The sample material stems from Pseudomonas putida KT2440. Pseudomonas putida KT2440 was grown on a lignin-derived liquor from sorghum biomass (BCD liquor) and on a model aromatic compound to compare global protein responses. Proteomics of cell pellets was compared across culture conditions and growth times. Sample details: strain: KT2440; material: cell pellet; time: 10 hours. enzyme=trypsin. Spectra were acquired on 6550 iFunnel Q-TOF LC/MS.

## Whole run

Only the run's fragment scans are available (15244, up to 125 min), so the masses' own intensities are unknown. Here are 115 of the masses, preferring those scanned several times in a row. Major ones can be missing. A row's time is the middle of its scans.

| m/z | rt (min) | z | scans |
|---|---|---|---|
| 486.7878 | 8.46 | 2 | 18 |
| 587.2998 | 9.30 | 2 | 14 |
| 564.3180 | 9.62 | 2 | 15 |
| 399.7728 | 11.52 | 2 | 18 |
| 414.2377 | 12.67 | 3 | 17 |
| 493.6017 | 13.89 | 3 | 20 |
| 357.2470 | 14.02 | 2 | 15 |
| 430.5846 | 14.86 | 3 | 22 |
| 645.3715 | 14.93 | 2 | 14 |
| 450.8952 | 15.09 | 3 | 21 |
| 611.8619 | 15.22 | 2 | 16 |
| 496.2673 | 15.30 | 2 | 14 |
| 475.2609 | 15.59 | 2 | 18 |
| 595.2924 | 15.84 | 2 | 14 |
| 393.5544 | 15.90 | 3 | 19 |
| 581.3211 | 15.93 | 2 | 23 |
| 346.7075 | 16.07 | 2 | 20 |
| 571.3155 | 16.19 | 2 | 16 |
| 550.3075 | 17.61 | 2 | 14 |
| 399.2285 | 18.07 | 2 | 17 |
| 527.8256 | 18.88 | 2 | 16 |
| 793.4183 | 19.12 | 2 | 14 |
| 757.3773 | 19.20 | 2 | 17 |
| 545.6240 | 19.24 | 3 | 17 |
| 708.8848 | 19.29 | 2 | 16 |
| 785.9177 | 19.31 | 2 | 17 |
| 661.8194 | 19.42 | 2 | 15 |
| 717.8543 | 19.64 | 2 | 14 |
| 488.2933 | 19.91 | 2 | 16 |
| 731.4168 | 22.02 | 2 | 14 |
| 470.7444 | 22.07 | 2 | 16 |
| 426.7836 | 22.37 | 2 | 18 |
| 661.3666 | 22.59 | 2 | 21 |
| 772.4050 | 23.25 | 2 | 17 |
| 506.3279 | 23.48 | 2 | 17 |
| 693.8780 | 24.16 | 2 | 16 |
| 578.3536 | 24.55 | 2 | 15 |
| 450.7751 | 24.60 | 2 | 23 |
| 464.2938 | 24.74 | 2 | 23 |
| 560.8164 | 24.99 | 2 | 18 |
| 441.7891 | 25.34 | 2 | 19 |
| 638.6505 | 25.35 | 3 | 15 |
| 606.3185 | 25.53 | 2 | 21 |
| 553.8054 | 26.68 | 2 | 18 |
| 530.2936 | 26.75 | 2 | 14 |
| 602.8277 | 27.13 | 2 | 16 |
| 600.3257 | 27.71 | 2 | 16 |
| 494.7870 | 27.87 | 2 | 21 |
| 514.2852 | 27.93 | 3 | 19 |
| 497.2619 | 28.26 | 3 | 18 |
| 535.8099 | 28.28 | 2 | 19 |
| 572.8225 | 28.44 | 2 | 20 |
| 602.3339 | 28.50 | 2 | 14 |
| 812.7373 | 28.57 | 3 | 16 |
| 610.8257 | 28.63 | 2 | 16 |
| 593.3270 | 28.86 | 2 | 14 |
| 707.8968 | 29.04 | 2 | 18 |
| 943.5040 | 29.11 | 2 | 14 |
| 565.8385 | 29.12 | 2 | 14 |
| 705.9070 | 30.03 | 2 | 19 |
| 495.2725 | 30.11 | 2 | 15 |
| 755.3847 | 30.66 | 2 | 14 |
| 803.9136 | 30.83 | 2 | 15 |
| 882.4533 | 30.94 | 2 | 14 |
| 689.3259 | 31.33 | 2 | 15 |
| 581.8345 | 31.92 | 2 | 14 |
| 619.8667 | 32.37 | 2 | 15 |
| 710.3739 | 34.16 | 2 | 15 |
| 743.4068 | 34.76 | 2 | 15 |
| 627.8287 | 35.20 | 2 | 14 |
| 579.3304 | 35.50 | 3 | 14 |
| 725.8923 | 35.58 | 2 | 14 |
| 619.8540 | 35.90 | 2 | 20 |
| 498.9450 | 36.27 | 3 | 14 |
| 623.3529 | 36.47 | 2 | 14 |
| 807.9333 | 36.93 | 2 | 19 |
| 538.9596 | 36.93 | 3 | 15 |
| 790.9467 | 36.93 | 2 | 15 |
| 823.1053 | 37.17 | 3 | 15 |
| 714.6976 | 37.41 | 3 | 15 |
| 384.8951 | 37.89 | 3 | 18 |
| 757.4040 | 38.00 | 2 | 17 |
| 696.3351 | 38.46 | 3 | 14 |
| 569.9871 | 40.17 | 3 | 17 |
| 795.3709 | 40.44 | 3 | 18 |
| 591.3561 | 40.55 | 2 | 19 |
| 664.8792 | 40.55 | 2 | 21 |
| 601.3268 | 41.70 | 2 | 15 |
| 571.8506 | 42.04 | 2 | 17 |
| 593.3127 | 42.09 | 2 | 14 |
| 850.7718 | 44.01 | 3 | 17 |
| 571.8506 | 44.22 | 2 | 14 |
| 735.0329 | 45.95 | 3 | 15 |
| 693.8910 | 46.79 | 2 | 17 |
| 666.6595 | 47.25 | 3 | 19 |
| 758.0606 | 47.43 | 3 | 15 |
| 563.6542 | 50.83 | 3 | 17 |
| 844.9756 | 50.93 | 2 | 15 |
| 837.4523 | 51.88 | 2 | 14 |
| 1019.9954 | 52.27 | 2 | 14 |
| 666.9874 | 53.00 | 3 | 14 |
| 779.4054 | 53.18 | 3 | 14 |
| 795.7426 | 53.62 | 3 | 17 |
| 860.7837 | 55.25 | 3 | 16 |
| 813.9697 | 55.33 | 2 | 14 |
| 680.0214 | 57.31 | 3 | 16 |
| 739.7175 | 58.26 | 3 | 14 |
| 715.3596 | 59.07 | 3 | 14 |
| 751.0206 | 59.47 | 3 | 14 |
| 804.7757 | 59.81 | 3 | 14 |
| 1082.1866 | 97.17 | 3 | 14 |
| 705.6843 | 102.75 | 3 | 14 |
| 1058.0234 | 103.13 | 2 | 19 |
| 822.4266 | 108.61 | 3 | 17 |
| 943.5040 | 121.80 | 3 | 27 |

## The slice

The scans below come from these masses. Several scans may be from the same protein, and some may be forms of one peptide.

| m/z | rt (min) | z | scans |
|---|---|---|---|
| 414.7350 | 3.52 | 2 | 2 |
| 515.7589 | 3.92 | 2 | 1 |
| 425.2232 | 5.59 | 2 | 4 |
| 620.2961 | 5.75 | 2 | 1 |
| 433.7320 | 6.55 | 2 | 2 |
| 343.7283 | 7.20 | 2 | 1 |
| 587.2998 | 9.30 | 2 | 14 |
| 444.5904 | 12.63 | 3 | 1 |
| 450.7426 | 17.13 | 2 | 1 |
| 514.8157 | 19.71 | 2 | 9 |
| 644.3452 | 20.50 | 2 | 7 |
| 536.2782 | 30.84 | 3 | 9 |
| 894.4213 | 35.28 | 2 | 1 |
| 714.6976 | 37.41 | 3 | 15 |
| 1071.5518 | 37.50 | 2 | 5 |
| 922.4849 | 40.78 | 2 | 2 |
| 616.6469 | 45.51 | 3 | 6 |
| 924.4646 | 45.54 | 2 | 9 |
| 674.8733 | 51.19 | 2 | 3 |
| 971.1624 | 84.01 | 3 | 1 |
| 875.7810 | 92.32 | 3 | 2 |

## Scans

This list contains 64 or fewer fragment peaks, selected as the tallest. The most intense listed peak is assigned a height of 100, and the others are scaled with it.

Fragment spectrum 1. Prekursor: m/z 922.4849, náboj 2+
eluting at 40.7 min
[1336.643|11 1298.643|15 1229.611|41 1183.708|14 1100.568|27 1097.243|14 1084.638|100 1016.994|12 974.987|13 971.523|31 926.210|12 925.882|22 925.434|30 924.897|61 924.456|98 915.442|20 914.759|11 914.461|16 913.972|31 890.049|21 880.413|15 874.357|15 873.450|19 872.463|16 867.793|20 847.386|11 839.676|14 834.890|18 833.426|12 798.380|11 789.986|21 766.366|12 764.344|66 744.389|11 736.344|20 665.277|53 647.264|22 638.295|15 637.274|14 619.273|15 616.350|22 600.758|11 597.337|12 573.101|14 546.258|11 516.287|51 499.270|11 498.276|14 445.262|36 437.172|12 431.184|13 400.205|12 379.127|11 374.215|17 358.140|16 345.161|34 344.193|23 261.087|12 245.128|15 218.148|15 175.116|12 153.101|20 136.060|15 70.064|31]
ID: VPFATVEEVDAAVAAAQR
Est. probability: 90%
Other possibilities: none in contention
Protein: methylmalonate-semialdehyde dehydrogenase (CoA acylating) (mmsA-II, Q88E01)
Peaks accounted for: immonium P = 70.064, y1 = 175.116, b3 = 344.193, y3 = 374.215, b5-H2O = 498.276, y5-NH3 = 499.270, b5 = 516.287, b6-H2O = 597.337, b7 = 744.389, y9 = 872.463, b8 = 873.450, prec-NH3 2+ = 913.972, y10 = 971.523, y11 = 1100.568, b12 = 1229.611

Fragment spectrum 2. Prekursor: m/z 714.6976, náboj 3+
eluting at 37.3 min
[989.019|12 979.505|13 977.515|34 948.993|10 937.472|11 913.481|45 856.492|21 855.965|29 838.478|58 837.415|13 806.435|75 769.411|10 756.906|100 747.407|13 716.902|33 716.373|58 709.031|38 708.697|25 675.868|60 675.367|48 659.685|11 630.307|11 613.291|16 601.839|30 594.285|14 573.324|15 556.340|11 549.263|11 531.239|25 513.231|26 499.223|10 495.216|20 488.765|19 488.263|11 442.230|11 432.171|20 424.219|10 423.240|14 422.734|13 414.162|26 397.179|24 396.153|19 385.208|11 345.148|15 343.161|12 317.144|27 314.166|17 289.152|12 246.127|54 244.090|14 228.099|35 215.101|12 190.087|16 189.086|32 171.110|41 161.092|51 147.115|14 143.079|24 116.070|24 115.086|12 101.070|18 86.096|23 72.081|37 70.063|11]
ID: STGADVVYFGGLHPEAGPLVR
Est. probability: 99%
Other possibilities: none in contention
Protein: Branched-chain amino acid ABC transporter, periplasmic amino acid-binding protein (BraC-like) (PP_4867, Q88DF8)
Peaks accounted for: immonium P = 70.063, immonium V = 72.081, immonium L/I = 86.096, a2 = 161.092, b2 = 189.086, internal DV = 215.101, b3-H2O = 228.099, a4 = 289.152, b4 = 317.144, internal GADV = 343.161, internal ADVV = 385.208, b5-H2O = 414.162, b5 = 432.171, b6-H2O = 513.231, b6 = 531.239, y11 2+ = 573.324, y12 2+ = 601.839, b7 = 630.307, y13 2+ = 675.367, y13 2+ M+1 = 675.868, prec-H2O 3+ = 708.697, prec-NH3 3+ = 709.031, y14 2+ = 756.906, y15 2+ = 806.435, y8 = 838.478, y16 2+ = 855.965, y17 2+ = 913.481, y18 2+ = 948.993, y19 2+ = 977.515

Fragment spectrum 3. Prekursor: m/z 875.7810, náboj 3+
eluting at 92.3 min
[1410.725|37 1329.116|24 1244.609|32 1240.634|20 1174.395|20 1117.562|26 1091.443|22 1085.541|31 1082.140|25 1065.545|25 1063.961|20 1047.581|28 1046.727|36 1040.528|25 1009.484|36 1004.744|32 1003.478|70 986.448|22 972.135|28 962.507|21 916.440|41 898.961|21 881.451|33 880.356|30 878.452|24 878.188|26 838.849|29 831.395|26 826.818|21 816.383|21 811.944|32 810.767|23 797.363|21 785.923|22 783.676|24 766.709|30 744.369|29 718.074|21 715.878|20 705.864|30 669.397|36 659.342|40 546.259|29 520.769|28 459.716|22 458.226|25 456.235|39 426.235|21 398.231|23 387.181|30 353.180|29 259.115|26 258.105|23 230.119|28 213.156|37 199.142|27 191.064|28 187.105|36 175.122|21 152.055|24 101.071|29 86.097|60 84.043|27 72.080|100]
ID: GTEVVQQAVQVIEQISQELNDAAR
Est. probability: 90%
Other possibilities: none in contention
Protein: Methyl-accepting chemotaxis transducer/sensory box protein (PP_3414, Q88HE6)
Peaks accounted for: immonium V = 72.080, immonium E-H2O = 84.043, immonium L/I = 86.097, immonium Q = 101.071, internal DAA = 258.105, b4 = 387.181, y5 = 546.259, y6 = 659.342, y8 = 916.440, y9-NH3 = 986.448, y9 = 1003.478, b10 = 1040.528, y11 = 1244.609

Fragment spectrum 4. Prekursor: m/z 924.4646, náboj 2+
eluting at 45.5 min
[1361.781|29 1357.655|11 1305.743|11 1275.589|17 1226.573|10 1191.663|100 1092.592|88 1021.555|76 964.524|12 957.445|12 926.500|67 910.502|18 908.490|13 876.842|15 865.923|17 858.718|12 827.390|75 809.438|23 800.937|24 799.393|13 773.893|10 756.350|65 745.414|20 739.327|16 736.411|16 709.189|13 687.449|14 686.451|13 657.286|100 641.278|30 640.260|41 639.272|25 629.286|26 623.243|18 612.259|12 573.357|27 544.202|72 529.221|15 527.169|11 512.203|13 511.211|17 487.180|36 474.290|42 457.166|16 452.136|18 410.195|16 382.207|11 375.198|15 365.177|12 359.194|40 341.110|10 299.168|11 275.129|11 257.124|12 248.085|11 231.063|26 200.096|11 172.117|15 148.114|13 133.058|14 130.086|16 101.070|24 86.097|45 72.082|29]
ID: DDQQGIVAGDYIVDVLK
Est. probability: 99%
Other possibilities: none in contention
Protein: Branched-chain amino acid ABC transporter, periplasmic amino acid-binding protein (BraC-like) (PP_4867, Q88DF8)
Peaks accounted for: immonium V = 72.082, immonium L/I = 86.097, immonium Q = 101.070, y1-NH3 = 130.086, b2 = 231.063, internal QQ = 257.124, b3-H2O = 341.110, y4 = 474.290, b4 = 487.180, b5-NH3 = 527.169, b5 = 544.202, y5 = 573.357, a6 = 629.286, b6-H2O = 639.272, b6-NH3 = 640.260, b6 = 657.286, y6 = 686.451, y14-H2O 2+ = 736.411, b7-NH3 = 739.327, y14 2+ = 745.414, b7 = 756.350, a8 = 799.393, y15-NH3 2+ = 800.937, y15 2+ = 809.438, b8 = 827.390, y8 = 964.524, y9 = 1021.555, y10 = 1092.592, y11 = 1191.663, b12 = 1275.589, y13 = 1361.781

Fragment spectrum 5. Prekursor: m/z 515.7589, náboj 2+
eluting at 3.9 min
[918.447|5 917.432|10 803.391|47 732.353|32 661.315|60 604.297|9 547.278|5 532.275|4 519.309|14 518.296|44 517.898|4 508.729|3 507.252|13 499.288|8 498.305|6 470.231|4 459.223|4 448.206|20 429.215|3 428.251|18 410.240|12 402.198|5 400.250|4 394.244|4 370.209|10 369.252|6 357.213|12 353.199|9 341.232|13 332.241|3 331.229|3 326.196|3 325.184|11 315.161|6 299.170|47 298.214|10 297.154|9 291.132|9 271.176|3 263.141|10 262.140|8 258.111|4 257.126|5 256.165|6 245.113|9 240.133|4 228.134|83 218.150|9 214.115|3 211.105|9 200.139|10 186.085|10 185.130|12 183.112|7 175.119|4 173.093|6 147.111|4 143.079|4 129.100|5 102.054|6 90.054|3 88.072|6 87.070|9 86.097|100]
ID: INAAGGVN[Deamidated]GEK
Est. probability: 95%
Other possibilities: none in contention
Protein: Branched-chain amino acid ABC transporter, periplasmic amino acid-binding protein (BraC-like) (PP_4867, Q88DF8)
Peaks accounted for: immonium L/I = 86.097, immonium E = 102.054, y1 = 147.111, a2 = 200.139, b2-NH3 = 211.105, b2 = 228.134, internal NAA = 257.126, a3 = 271.176, b3 = 299.170, b4 = 370.209, y9 2+ = 402.198, y4 = 448.206, y10 2+ = 459.223, prec-NH3 2+ = 507.252, y5 = 547.278, y6 = 604.297, y7 = 661.315, y8 = 732.353, y9 = 803.391, y10 = 917.432

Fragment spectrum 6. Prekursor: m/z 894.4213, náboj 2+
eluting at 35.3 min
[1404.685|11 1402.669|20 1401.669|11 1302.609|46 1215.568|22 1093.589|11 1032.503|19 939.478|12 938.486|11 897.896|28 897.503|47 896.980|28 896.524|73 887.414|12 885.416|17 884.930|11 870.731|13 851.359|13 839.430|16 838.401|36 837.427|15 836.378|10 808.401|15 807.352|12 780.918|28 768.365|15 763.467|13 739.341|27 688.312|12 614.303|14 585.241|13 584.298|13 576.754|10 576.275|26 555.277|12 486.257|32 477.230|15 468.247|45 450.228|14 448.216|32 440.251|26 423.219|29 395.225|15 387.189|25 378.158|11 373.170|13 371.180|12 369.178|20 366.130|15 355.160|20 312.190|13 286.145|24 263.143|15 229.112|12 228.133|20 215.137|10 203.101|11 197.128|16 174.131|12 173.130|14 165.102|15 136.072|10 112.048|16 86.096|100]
ID: GDLTVSDYVVYQWDK
Est. probability: 99%
Other possibilities: none in contention
Protein: Branched-chain amino acid ABC transporter, periplasmic amino acid-binding protein (BraC-like) (PP_4867, Q88DF8)
Peaks accounted for: immonium L/I = 86.096, b3 = 286.145, internal SDY = 366.130, b4-H2O = 369.178, b4 = 387.189, y3 = 448.216, b5-H2O = 468.247, b5 = 486.257, b6-H2O = 555.277, y4 = 576.275, b7 = 688.312, y5 = 739.341, y13 2+ = 808.401, y6 = 838.401, prec-H2O 2+ = 885.416, y9 = 1215.568, y10 = 1302.609, y11 = 1401.669

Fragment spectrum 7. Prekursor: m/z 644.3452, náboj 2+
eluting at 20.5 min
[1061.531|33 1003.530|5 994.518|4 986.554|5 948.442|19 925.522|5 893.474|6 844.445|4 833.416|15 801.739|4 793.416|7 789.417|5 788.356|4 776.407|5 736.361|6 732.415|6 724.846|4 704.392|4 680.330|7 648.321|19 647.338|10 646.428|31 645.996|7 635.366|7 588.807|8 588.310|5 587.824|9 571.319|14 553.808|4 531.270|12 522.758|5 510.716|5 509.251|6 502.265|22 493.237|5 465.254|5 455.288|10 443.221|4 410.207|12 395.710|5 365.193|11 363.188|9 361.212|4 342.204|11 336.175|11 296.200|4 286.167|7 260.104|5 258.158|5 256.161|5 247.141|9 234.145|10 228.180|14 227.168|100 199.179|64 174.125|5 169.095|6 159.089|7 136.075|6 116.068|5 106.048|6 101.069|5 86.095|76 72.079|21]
ID: LLIDGQWVESK
Est. probability: 99%
Other possibilities: none in contention
Protein: methylmalonate-semialdehyde dehydrogenase (CoA acylating) (mmsA-II, Q88E01)
Peaks accounted for: immonium V = 72.079, immonium L/I = 86.095, immonium W = 159.089, a2 = 199.179, y2 = 234.145, internal LID = 342.204, y3 = 363.188, b4 = 455.288, y9-NH3 2+ = 522.758, y9 2+ = 531.270, y6 = 776.407, y7 = 833.416, b8 = 925.522, y8 = 948.442, y9 = 1061.531

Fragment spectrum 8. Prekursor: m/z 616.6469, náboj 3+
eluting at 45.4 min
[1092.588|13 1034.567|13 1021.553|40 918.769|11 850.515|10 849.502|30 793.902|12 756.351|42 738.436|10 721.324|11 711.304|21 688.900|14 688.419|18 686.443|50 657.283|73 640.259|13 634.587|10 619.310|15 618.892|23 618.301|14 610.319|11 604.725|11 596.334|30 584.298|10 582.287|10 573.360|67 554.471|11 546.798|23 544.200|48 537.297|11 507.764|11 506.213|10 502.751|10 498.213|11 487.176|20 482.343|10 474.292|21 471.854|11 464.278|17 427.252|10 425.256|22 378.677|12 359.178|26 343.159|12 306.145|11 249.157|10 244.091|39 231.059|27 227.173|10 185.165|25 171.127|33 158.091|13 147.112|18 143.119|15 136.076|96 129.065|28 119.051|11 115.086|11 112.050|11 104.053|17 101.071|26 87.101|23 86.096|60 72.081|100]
The same neutral mass as scan 4, in a different charge state and at about the same time. Shared peaks include scan 4's b5, b6, b7, y4, y5, y6, y9 and y10.
ID: DDQQGIVAGDYIVDVLK
Est. probability: 99%
Other possibilities: none in contention
Protein: Branched-chain amino acid ABC transporter, periplasmic amino acid-binding protein (BraC-like) (PP_4867, Q88DF8)
Peaks accounted for: immonium V = 72.081, immonium L/I = 86.096, immonium Q = 101.071, internal AG = 129.065, immonium Y = 136.076, y1 = 147.112, b2 = 231.059, internal DQ = 244.091, internal VAGD = 343.159, y7 2+ = 425.256, internal IVDV = 427.252, y4 = 474.292, b4 = 487.176, b5 = 544.200, y10 2+ = 546.798, y5 = 573.360, y11 2+ = 596.334, b6-NH3 = 640.259, b6 = 657.283, y6 = 686.443, b7 = 756.351, y7 = 849.502, y9 = 1021.553, y10 = 1092.588

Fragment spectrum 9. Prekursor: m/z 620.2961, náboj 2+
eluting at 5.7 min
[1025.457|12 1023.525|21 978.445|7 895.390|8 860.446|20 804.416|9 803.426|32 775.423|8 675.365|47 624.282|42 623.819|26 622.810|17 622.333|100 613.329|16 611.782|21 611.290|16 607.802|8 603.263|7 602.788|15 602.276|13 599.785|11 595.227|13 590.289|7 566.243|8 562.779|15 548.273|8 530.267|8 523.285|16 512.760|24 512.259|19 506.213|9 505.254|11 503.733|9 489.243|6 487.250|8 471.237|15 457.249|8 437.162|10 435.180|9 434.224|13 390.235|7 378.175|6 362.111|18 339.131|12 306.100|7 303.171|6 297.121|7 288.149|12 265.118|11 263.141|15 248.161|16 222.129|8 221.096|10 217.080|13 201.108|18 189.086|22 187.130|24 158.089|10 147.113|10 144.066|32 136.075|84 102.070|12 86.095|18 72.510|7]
ID: DTYGQGLADATK
Est. probability: 90%
Other possibilities: none in contention
Protein: Branched-chain amino acid ABC transporter, periplasmic amino acid-binding protein (BraC-like) (PP_4867, Q88DF8)
Peaks accounted for: immonium L/I = 86.095, immonium Y = 136.075, y1 = 147.113, a2 = 189.086, b2 = 217.080, y2 = 248.161, y4 = 434.224, b4 = 437.162, y5-H2O = 487.250, y5 = 505.254, y10 2+ = 512.259, y10 2+ M+1 = 512.760, y11 2+ = 562.779, prec-H2O 2+ = 611.290, prec-NH3 2+ = 611.782, y7 = 675.365, y8 = 803.426, y9 = 860.446, y10 = 1023.525

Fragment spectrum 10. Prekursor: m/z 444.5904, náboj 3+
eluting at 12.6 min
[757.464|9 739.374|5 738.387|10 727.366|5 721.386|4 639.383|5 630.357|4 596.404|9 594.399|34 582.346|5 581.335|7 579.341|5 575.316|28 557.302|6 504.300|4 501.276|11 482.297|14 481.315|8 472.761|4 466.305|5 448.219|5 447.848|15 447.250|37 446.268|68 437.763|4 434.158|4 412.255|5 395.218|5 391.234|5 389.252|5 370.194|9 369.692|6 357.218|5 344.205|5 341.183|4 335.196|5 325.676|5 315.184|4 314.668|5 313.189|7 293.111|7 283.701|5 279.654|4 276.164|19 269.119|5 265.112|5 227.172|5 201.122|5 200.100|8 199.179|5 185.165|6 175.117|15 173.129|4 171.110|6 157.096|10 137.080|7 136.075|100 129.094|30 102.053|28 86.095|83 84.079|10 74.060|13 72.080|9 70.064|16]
ID: GVKPVLYEGLTR
Est. probability: 99%
Other possibilities: none in contention
Protein: Branched-chain amino acid ABC transporter, periplasmic amino acid-binding protein (BraC-like) (PP_4867, Q88DF8)
Peaks accounted for: immonium P = 70.064, immonium V = 72.080, immonium T = 74.060, immonium L/I = 86.095, immonium Y = 136.075, immonium Y M+1 = 137.080, b2 = 157.096, y1 = 175.117, y2 = 276.164, internal YE = 293.111, y6 2+ = 369.692, y3 = 389.252, y4 = 446.268, b5 = 481.315, y5-H2O = 557.302, y5 = 575.316, b11 2+ = 579.341, b6 = 594.399, y6 = 738.387, b7 = 757.464

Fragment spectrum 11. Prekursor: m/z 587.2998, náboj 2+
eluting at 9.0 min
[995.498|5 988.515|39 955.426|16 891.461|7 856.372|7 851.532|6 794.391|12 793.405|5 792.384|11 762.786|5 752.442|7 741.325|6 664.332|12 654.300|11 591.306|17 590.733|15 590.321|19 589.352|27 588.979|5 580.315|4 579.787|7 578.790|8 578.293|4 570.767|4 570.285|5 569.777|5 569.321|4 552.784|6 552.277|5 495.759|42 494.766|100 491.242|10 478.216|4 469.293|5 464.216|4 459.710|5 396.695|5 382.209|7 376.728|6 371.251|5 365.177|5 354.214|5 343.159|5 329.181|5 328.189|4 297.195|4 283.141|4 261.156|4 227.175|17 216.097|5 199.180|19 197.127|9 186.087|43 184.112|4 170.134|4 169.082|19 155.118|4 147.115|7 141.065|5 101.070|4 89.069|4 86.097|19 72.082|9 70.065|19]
ID: ANPVQTVMGEK
Est. probability: 90%
Other possibilities: none in contention
Protein: Branched-chain amino acid ABC transporter, periplasmic amino acid-binding protein (BraC-like) (PP_4867, Q88DF8)
Peaks accounted for: immonium P = 70.065, immonium V = 72.082, immonium Q = 101.070, y1 = 147.115, b2 = 186.087, internal PV = 197.127, b3 = 283.141, internal VQT = 329.181, a4 = 354.214, b4-NH3 = 365.177, b4 = 382.209, y7 2+ = 396.695, y4 = 464.216, y9 2+ = 494.766, prec-H2O 2+ = 578.293, prec-NH3 2+ = 578.790, y6 = 664.332, y7 = 792.384, y8 = 891.461, y9 = 988.515

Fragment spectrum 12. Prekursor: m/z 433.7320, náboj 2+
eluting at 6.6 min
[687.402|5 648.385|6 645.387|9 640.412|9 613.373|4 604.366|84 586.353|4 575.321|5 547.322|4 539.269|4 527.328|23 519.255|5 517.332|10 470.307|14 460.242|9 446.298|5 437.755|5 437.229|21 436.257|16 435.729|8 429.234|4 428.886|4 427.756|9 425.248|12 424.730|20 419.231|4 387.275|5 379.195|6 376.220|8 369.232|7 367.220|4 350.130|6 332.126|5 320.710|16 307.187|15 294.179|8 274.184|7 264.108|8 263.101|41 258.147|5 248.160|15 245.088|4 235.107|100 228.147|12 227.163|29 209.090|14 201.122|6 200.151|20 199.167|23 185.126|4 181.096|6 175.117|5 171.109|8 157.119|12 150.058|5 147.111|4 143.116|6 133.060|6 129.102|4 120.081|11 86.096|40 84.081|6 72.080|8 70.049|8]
ID: DFSAVVTK
Est. probability: 99%
Other possibilities: none in contention
Protein: Branched-chain amino acid ABC transporter, periplasmic amino acid-binding protein (BraC-like) (PP_4867, Q88DF8)
Peaks accounted for: immonium V = 72.080, immonium K-NH3 = 84.081, immonium F = 120.081, y1-H2O = 129.102, y1 = 147.111, internal VT = 201.122, a2 = 235.107, b2-H2O = 245.088, y2 = 248.160, b2 = 263.101, y6-NH3 2+ = 294.179, b3-H2O = 332.126, b3 = 350.130, y7-H2O 2+ = 367.220, y7 2+ = 376.220, prec-H2O 2+ = 424.730, y4 = 446.298, y5 = 517.332, y6-H2O = 586.353, y6 = 604.366

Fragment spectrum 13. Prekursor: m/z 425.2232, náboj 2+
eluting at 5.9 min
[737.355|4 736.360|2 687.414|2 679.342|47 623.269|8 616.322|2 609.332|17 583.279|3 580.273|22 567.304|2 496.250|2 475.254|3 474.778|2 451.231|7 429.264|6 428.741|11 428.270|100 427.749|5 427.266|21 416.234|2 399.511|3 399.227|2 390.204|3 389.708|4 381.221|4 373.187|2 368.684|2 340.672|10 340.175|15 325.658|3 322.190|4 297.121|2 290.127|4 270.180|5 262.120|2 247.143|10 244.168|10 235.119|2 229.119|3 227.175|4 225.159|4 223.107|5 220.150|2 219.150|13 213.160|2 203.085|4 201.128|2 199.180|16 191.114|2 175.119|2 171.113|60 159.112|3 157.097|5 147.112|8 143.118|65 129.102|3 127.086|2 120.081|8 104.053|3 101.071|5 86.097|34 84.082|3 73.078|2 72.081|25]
ID: AVVEEFR
Est. probability: 98%
Other possibilities: none in contention
Protein: Branched-chain amino acid ABC transporter, periplasmic amino acid-binding protein (BraC-like) (PP_4867, Q88DF8)
Peaks accounted for: immonium V = 72.081, immonium F = 120.081, a2 = 143.118, b2 = 171.113, y1 = 175.119, internal VE = 229.119, b3 = 270.180, y2 = 322.190, y5 2+ = 340.175, y6 2+ = 389.708, b4 = 399.227, y3 = 451.231, y4 = 580.273, y5 = 679.342

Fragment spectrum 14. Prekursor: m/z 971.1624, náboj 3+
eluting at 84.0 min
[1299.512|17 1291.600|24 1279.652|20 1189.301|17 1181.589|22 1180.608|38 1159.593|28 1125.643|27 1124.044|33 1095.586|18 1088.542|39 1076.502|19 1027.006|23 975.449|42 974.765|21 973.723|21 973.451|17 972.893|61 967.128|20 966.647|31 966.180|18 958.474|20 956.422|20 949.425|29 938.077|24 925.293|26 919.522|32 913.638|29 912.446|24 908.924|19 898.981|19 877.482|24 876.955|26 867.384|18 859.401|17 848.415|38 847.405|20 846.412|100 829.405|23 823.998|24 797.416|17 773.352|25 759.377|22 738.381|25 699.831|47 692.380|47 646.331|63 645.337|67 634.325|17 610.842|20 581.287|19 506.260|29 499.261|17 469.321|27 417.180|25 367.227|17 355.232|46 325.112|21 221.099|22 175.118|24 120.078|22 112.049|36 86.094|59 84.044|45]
ID: LLQLSTLDLQQEIQEALESNPMLER
Est. probability: 90%
Other possibilities: none in contention
Protein: RNA polymerase sigma-54 factor (rpoN, P0A171)
Peaks accounted for: immonium E-H2O = 84.044, immonium L/I = 86.094, y1 = 175.118, b3 = 355.232, y5 = 645.337, y12-H2O 2+ = 699.831, y6 = 759.377, y7 = 846.412, y8 = 975.449, y9 = 1088.542, b10 = 1125.643, y10 = 1159.593

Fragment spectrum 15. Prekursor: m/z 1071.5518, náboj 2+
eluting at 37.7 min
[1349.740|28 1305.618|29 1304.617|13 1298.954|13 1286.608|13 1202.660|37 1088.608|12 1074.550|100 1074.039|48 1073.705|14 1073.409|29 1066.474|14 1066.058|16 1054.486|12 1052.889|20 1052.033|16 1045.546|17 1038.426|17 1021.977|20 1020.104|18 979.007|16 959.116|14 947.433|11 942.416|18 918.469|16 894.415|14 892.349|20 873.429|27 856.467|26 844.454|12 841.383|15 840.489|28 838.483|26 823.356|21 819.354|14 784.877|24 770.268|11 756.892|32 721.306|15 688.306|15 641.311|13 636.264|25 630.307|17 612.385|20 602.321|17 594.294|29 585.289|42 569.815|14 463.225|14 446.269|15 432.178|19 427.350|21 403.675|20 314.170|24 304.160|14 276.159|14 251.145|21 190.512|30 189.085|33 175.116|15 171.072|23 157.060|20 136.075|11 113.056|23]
The same neutral mass as scan 2, in a different charge state and at about the same time. Recurring here: scan 2's b2, b5, b7, y8 and y14 2+.
ID: STGADVVYFGGLHPEAGPLVR
Est. probability: 90%
Other possibilities: none in contention
Protein: Branched-chain amino acid ABC transporter, periplasmic amino acid-binding protein (BraC-like) (PP_4867, Q88DF8)
Peaks accounted for: immonium Y = 136.075, y1 = 175.116, b2 = 189.085, internal DVV = 314.170, b5 = 432.178, y6 = 612.385, b7 = 630.307, y14 2+ = 756.892, y8 = 838.483, b11 = 1054.486, y10 = 1088.608, y12 = 1202.660, b13-H2O = 1286.608, b13 = 1304.617, y13 = 1349.740

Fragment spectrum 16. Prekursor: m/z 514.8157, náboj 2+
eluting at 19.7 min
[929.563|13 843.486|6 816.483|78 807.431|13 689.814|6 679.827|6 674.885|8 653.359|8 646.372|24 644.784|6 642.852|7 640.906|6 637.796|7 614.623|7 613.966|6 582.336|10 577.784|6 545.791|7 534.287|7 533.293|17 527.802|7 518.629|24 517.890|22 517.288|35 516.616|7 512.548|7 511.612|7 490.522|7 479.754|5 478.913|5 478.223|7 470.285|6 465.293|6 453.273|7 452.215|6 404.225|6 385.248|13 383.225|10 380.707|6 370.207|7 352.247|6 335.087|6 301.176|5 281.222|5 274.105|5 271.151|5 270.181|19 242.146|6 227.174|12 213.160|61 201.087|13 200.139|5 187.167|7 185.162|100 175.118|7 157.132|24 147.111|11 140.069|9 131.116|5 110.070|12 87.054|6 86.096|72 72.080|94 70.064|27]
ID: VLGLIESGIK
Est. probability: 98%
Other possibilities: none in contention
Protein: methylmalonate-semialdehyde dehydrogenase (CoA acylating) (mmsA-II, Q88E01)
Peaks accounted for: immonium V = 72.080, immonium L/I = 86.096, y1 = 147.111, a2 = 185.162, b2 = 213.160, internal LI = 227.174, b3 = 270.181, internal ESG = 274.105, y9 2+ = 465.293, y5 = 533.293, y6 = 646.372, y8 = 816.483, y9 = 929.563

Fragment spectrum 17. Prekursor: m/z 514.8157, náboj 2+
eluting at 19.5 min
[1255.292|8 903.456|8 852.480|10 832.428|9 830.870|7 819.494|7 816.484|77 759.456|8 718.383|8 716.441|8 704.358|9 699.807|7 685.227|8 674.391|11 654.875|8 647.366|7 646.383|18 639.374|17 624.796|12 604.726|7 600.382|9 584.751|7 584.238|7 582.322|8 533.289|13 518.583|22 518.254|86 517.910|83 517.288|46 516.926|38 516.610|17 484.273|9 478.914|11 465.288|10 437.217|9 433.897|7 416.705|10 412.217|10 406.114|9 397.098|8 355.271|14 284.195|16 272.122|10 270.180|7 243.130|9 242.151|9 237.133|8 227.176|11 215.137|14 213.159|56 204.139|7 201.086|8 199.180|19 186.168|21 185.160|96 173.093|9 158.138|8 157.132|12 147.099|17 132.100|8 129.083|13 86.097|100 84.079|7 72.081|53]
Same precursor as scan 16 and at about the same time. Recurring here: that scan's b2, b3, y5, y6, y8 and y9 2+.
ID: VLGLIESGIK
Est. probability: 99%
Other possibilities: none in contention
Protein: methylmalonate-semialdehyde dehydrogenase (CoA acylating) (mmsA-II, Q88E01)
Peaks accounted for: immonium V = 72.081, immonium K-NH3 = 84.079, immonium L/I = 86.097, b2 = 213.159, b3 = 270.180, internal LGL = 284.195, y9 2+ = 465.288, y5 = 533.289, y6 = 646.383, y7 = 759.456, y8 = 816.484

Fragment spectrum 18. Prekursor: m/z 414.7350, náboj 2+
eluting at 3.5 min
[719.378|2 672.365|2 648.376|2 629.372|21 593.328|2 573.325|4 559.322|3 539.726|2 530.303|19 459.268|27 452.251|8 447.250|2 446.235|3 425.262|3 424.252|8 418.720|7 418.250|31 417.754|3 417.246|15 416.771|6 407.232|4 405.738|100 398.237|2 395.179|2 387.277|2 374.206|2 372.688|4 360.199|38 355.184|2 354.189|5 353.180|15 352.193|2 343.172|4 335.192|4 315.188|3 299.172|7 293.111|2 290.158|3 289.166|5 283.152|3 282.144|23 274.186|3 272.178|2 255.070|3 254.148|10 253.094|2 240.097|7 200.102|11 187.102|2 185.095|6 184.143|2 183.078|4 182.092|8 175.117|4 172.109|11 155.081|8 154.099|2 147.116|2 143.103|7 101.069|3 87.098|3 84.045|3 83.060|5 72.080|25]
ID: QAVAVANR
Est. probability: 99%
Other possibilities: none in contention
Protein: Branched-chain amino acid ABC transporter, periplasmic amino acid-binding protein (BraC-like) (PP_4867, Q88DF8)
Peaks accounted for: immonium V = 72.080, immonium Q-NH3 = 84.045, a1 = 101.069, a2 = 172.109, y1 = 175.117, b2-H2O = 182.092, b2-NH3 = 183.078, b2 = 200.102, b3-NH3 = 282.144, y2 = 289.166, b3 = 299.172, y6 2+ = 315.188, y3-NH3 = 343.172, b4-H2O = 352.193, b4-NH3 = 353.180, y3 = 360.199, prec-H2O 2+ = 405.738, b5-NH3 = 452.251, y4 = 459.268, y5 = 530.303, y6 = 629.372

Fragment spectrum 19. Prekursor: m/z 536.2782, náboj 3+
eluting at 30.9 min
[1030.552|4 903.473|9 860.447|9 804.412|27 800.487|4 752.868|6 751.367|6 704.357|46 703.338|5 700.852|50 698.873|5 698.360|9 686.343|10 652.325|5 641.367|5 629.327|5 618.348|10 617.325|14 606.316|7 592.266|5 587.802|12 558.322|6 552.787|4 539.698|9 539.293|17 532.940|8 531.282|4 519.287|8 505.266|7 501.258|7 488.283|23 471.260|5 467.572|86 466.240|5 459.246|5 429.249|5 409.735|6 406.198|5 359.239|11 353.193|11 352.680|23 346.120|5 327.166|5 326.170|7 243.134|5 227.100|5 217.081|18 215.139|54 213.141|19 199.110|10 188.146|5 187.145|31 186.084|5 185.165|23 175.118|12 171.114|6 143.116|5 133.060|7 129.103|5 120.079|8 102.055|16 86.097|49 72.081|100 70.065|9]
ID: VLYEIEGVSEELAR
Est. probability: 99%
Other possibilities: none in contention
Protein: Large ribosomal subunit protein uL16 (rplP, Q88QM8)
Peaks accounted for: immonium V = 72.081, immonium L/I = 86.097, immonium E = 102.055, y1 = 175.118, a2 = 185.165, internal EI-CO = 215.139, internal SE = 217.081, internal EI = 243.134, y6 2+ = 352.680, y3 = 359.239, internal LYE = 406.198, y4-NH3 = 471.260, y4 = 488.283, b4 = 505.266, y5 = 617.325, b5 = 618.348, y6-H2O = 686.343, y6 = 704.357, b7 = 804.412, y8 = 860.447, b8 = 903.473

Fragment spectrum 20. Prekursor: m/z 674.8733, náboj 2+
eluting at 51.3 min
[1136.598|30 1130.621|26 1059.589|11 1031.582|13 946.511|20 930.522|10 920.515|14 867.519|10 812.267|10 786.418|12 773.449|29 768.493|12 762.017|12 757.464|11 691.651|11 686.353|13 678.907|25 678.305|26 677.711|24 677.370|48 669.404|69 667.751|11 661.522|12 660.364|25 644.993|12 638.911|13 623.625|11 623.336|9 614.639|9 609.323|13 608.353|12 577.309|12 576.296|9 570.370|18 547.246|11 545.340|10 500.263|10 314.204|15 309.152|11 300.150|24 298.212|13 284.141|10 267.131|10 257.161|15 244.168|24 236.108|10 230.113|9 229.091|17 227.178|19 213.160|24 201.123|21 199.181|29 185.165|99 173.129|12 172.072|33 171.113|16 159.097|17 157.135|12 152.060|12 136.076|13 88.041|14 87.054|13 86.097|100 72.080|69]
ID: LVTDFIDLLGSR
Est. probability: 99%
Other possibilities: none in contention
Protein: RNA polymerase sigma-54 factor (rpoN, P0A171)
Peaks accounted for: immonium V = 72.080, immonium L/I = 86.097, a2 = 185.165, b2 = 213.160, b3 = 314.204, y5 = 545.340, b5 = 576.296, y11-H2O 2+ = 609.323, y6 = 660.364, y7 = 773.449, b7-H2O = 786.418, y8 = 920.515, y10 = 1136.598

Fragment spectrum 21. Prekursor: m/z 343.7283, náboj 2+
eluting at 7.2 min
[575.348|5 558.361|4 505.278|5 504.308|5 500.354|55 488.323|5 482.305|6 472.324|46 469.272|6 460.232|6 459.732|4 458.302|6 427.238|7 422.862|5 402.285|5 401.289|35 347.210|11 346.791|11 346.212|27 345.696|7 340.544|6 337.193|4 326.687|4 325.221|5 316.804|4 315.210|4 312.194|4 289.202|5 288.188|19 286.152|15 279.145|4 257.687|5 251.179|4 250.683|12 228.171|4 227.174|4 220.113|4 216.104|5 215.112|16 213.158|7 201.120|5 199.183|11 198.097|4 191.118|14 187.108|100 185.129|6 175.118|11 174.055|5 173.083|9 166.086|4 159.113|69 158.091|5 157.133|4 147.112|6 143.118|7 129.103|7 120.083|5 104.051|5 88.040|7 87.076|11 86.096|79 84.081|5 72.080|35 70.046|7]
ID: no peptide assigned

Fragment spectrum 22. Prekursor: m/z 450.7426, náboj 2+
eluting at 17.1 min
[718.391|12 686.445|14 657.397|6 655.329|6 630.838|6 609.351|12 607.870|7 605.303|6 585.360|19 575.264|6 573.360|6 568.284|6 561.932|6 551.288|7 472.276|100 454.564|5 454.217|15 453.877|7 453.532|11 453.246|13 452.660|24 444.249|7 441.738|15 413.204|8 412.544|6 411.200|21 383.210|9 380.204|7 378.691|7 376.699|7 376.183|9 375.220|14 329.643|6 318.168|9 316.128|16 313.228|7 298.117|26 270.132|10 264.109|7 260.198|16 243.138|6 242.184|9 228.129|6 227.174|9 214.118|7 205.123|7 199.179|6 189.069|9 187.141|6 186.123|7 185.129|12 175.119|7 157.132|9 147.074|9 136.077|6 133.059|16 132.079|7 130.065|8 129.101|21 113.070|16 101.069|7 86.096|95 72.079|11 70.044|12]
ID: EWLPDIK
Est. probability: 70%
Other possibilities: EWLPDLK, 25%
Protein: methylmalonate-semialdehyde dehydrogenase (CoA acylating) (mmsA-II, Q88E01)
Fragments explained for the first candidate: immonium L/I = 86.096, y1-H2O = 129.101, y4-NH3 2+ = 228.129, y2-H2O = 242.184, y2 = 260.198, b2-H2O = 298.117, b2 = 316.128, y3 = 375.220, b3-H2O = 411.200, prec-H2O 2+ = 441.738, y4 = 472.276, y5 = 585.360

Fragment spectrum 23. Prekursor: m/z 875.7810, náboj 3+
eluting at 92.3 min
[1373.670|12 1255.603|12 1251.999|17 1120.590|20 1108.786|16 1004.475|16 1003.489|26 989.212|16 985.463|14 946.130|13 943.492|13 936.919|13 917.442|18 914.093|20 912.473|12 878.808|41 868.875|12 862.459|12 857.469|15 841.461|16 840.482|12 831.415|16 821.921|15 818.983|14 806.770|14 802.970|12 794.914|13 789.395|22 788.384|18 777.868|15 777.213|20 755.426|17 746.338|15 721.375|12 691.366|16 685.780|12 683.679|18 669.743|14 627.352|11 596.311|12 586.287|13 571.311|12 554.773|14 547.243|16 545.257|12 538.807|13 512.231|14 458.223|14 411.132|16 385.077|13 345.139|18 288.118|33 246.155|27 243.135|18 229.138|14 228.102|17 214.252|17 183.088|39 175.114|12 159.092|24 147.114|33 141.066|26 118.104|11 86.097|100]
ID: GTEVVQQAVQVIEQISQELNDAAR
Est. probability: 90%
Other possibilities: none in contention
Protein: Methyl-accepting chemotaxis transducer/sensory box protein (PP_3414, Q88HE6)
Peaks accounted for: immonium L/I = 86.097, b2-H2O = 141.066, y2 = 246.155, b3 = 288.118, internal SQE = 345.139, internal EQIS = 458.223, y7 = 788.384, b9 = 912.473, y9-H2O = 985.463, y9 = 1003.489, y12 = 1373.670

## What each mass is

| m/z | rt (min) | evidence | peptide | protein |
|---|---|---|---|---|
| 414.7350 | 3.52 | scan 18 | QAVAVANR | Branched-chain amino acid ABC transporter, periplasmic amino acid-binding protein (BraC-like) (Q88DF8) |
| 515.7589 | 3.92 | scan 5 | INAAGGVN[Deamidated]GEK | Branched-chain amino acid ABC transporter, periplasmic amino acid-binding protein (BraC-like) (Q88DF8) |
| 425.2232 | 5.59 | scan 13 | AVVEEFR | Branched-chain amino acid ABC transporter, periplasmic amino acid-binding protein (BraC-like) (Q88DF8) |
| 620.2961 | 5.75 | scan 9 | DTYGQGLADATK | Branched-chain amino acid ABC transporter, periplasmic amino acid-binding protein (BraC-like) (Q88DF8) |
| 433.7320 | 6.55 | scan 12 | DFSAVVTK | Branched-chain amino acid ABC transporter, periplasmic amino acid-binding protein (BraC-like) (Q88DF8) |
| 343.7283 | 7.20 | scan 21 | unknown | - |
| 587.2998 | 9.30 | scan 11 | ANPVQTVMGEK | Branched-chain amino acid ABC transporter, periplasmic amino acid-binding protein (BraC-like) (Q88DF8) |
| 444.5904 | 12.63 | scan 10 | GVKPVLYEGLTR | Branched-chain amino acid ABC transporter, periplasmic amino acid-binding protein (BraC-like) (Q88DF8) |
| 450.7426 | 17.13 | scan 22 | EWLPDIK (I or L uncertain) | mmsA-II |
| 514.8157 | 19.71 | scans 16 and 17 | VLGLIESGIK | mmsA-II |
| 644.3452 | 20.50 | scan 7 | LLIDGQWVESK | mmsA-II |
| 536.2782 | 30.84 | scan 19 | VLYEIEGVSEELAR | rplP |
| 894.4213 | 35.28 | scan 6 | GDLTVSDYVVYQWDK | Branched-chain amino acid ABC transporter, periplasmic amino acid-binding protein (BraC-like) (Q88DF8) |
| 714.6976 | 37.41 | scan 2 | STGADVVYFGGLHPEAGPLVR | Branched-chain amino acid ABC transporter, periplasmic amino acid-binding protein (BraC-like) (Q88DF8) |
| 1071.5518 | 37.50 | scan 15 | STGADVVYFGGLHPEAGPLVR | Branched-chain amino acid ABC transporter, periplasmic amino acid-binding protein (BraC-like) (Q88DF8) |
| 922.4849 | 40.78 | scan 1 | VPFATVEEVDAAVAAAQR | mmsA-II |
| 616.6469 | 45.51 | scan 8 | DDQQGIVAGDYIVDVLK | Branched-chain amino acid ABC transporter, periplasmic amino acid-binding protein (BraC-like) (Q88DF8) |
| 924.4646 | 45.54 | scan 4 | DDQQGIVAGDYIVDVLK | Branched-chain amino acid ABC transporter, periplasmic amino acid-binding protein (BraC-like) (Q88DF8) |
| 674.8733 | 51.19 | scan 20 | LVTDFIDLLGSR | rpoN |
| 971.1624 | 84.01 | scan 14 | LLQLSTLDLQQEIQEALESNPMLER | rpoN |
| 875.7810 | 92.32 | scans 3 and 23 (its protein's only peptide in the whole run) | GTEVVQQAVQVIEQISQELNDAAR | Methyl-accepting chemotaxis transducer/sensory box protein (Q88HE6) (rests on one peptide) |

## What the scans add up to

- Scans 1, 7, 16, 17 and 22: 4 peptides of methylmalonate-semialdehyde dehydrogenase (CoA acylating) (mmsA-II, Q88E01). These scans cover residues 17-27, 46-63, 306-312 and 342-351 of its 508 residues.
- Scans 2, 4, 5, 6, 8, 9, 10, 11, 12, 13, 15 and 18: 10 peptides of Branched-chain amino acid ABC transporter, periplasmic amino acid-binding protein (BraC-like) (PP_4867, Q88DF8). These scans cover residues 59-69, 83-90, 148-164, 175-186, 193-204, 208-215, 218-238, 290-296, 337-347 and 353-367 of its 378 residues.
- Scans 14 and 20: 2 peptides of RNA polymerase sigma-54 factor (rpoN, P0A171). These scans cover residues 25-49 and 239-250 of its 497 residues.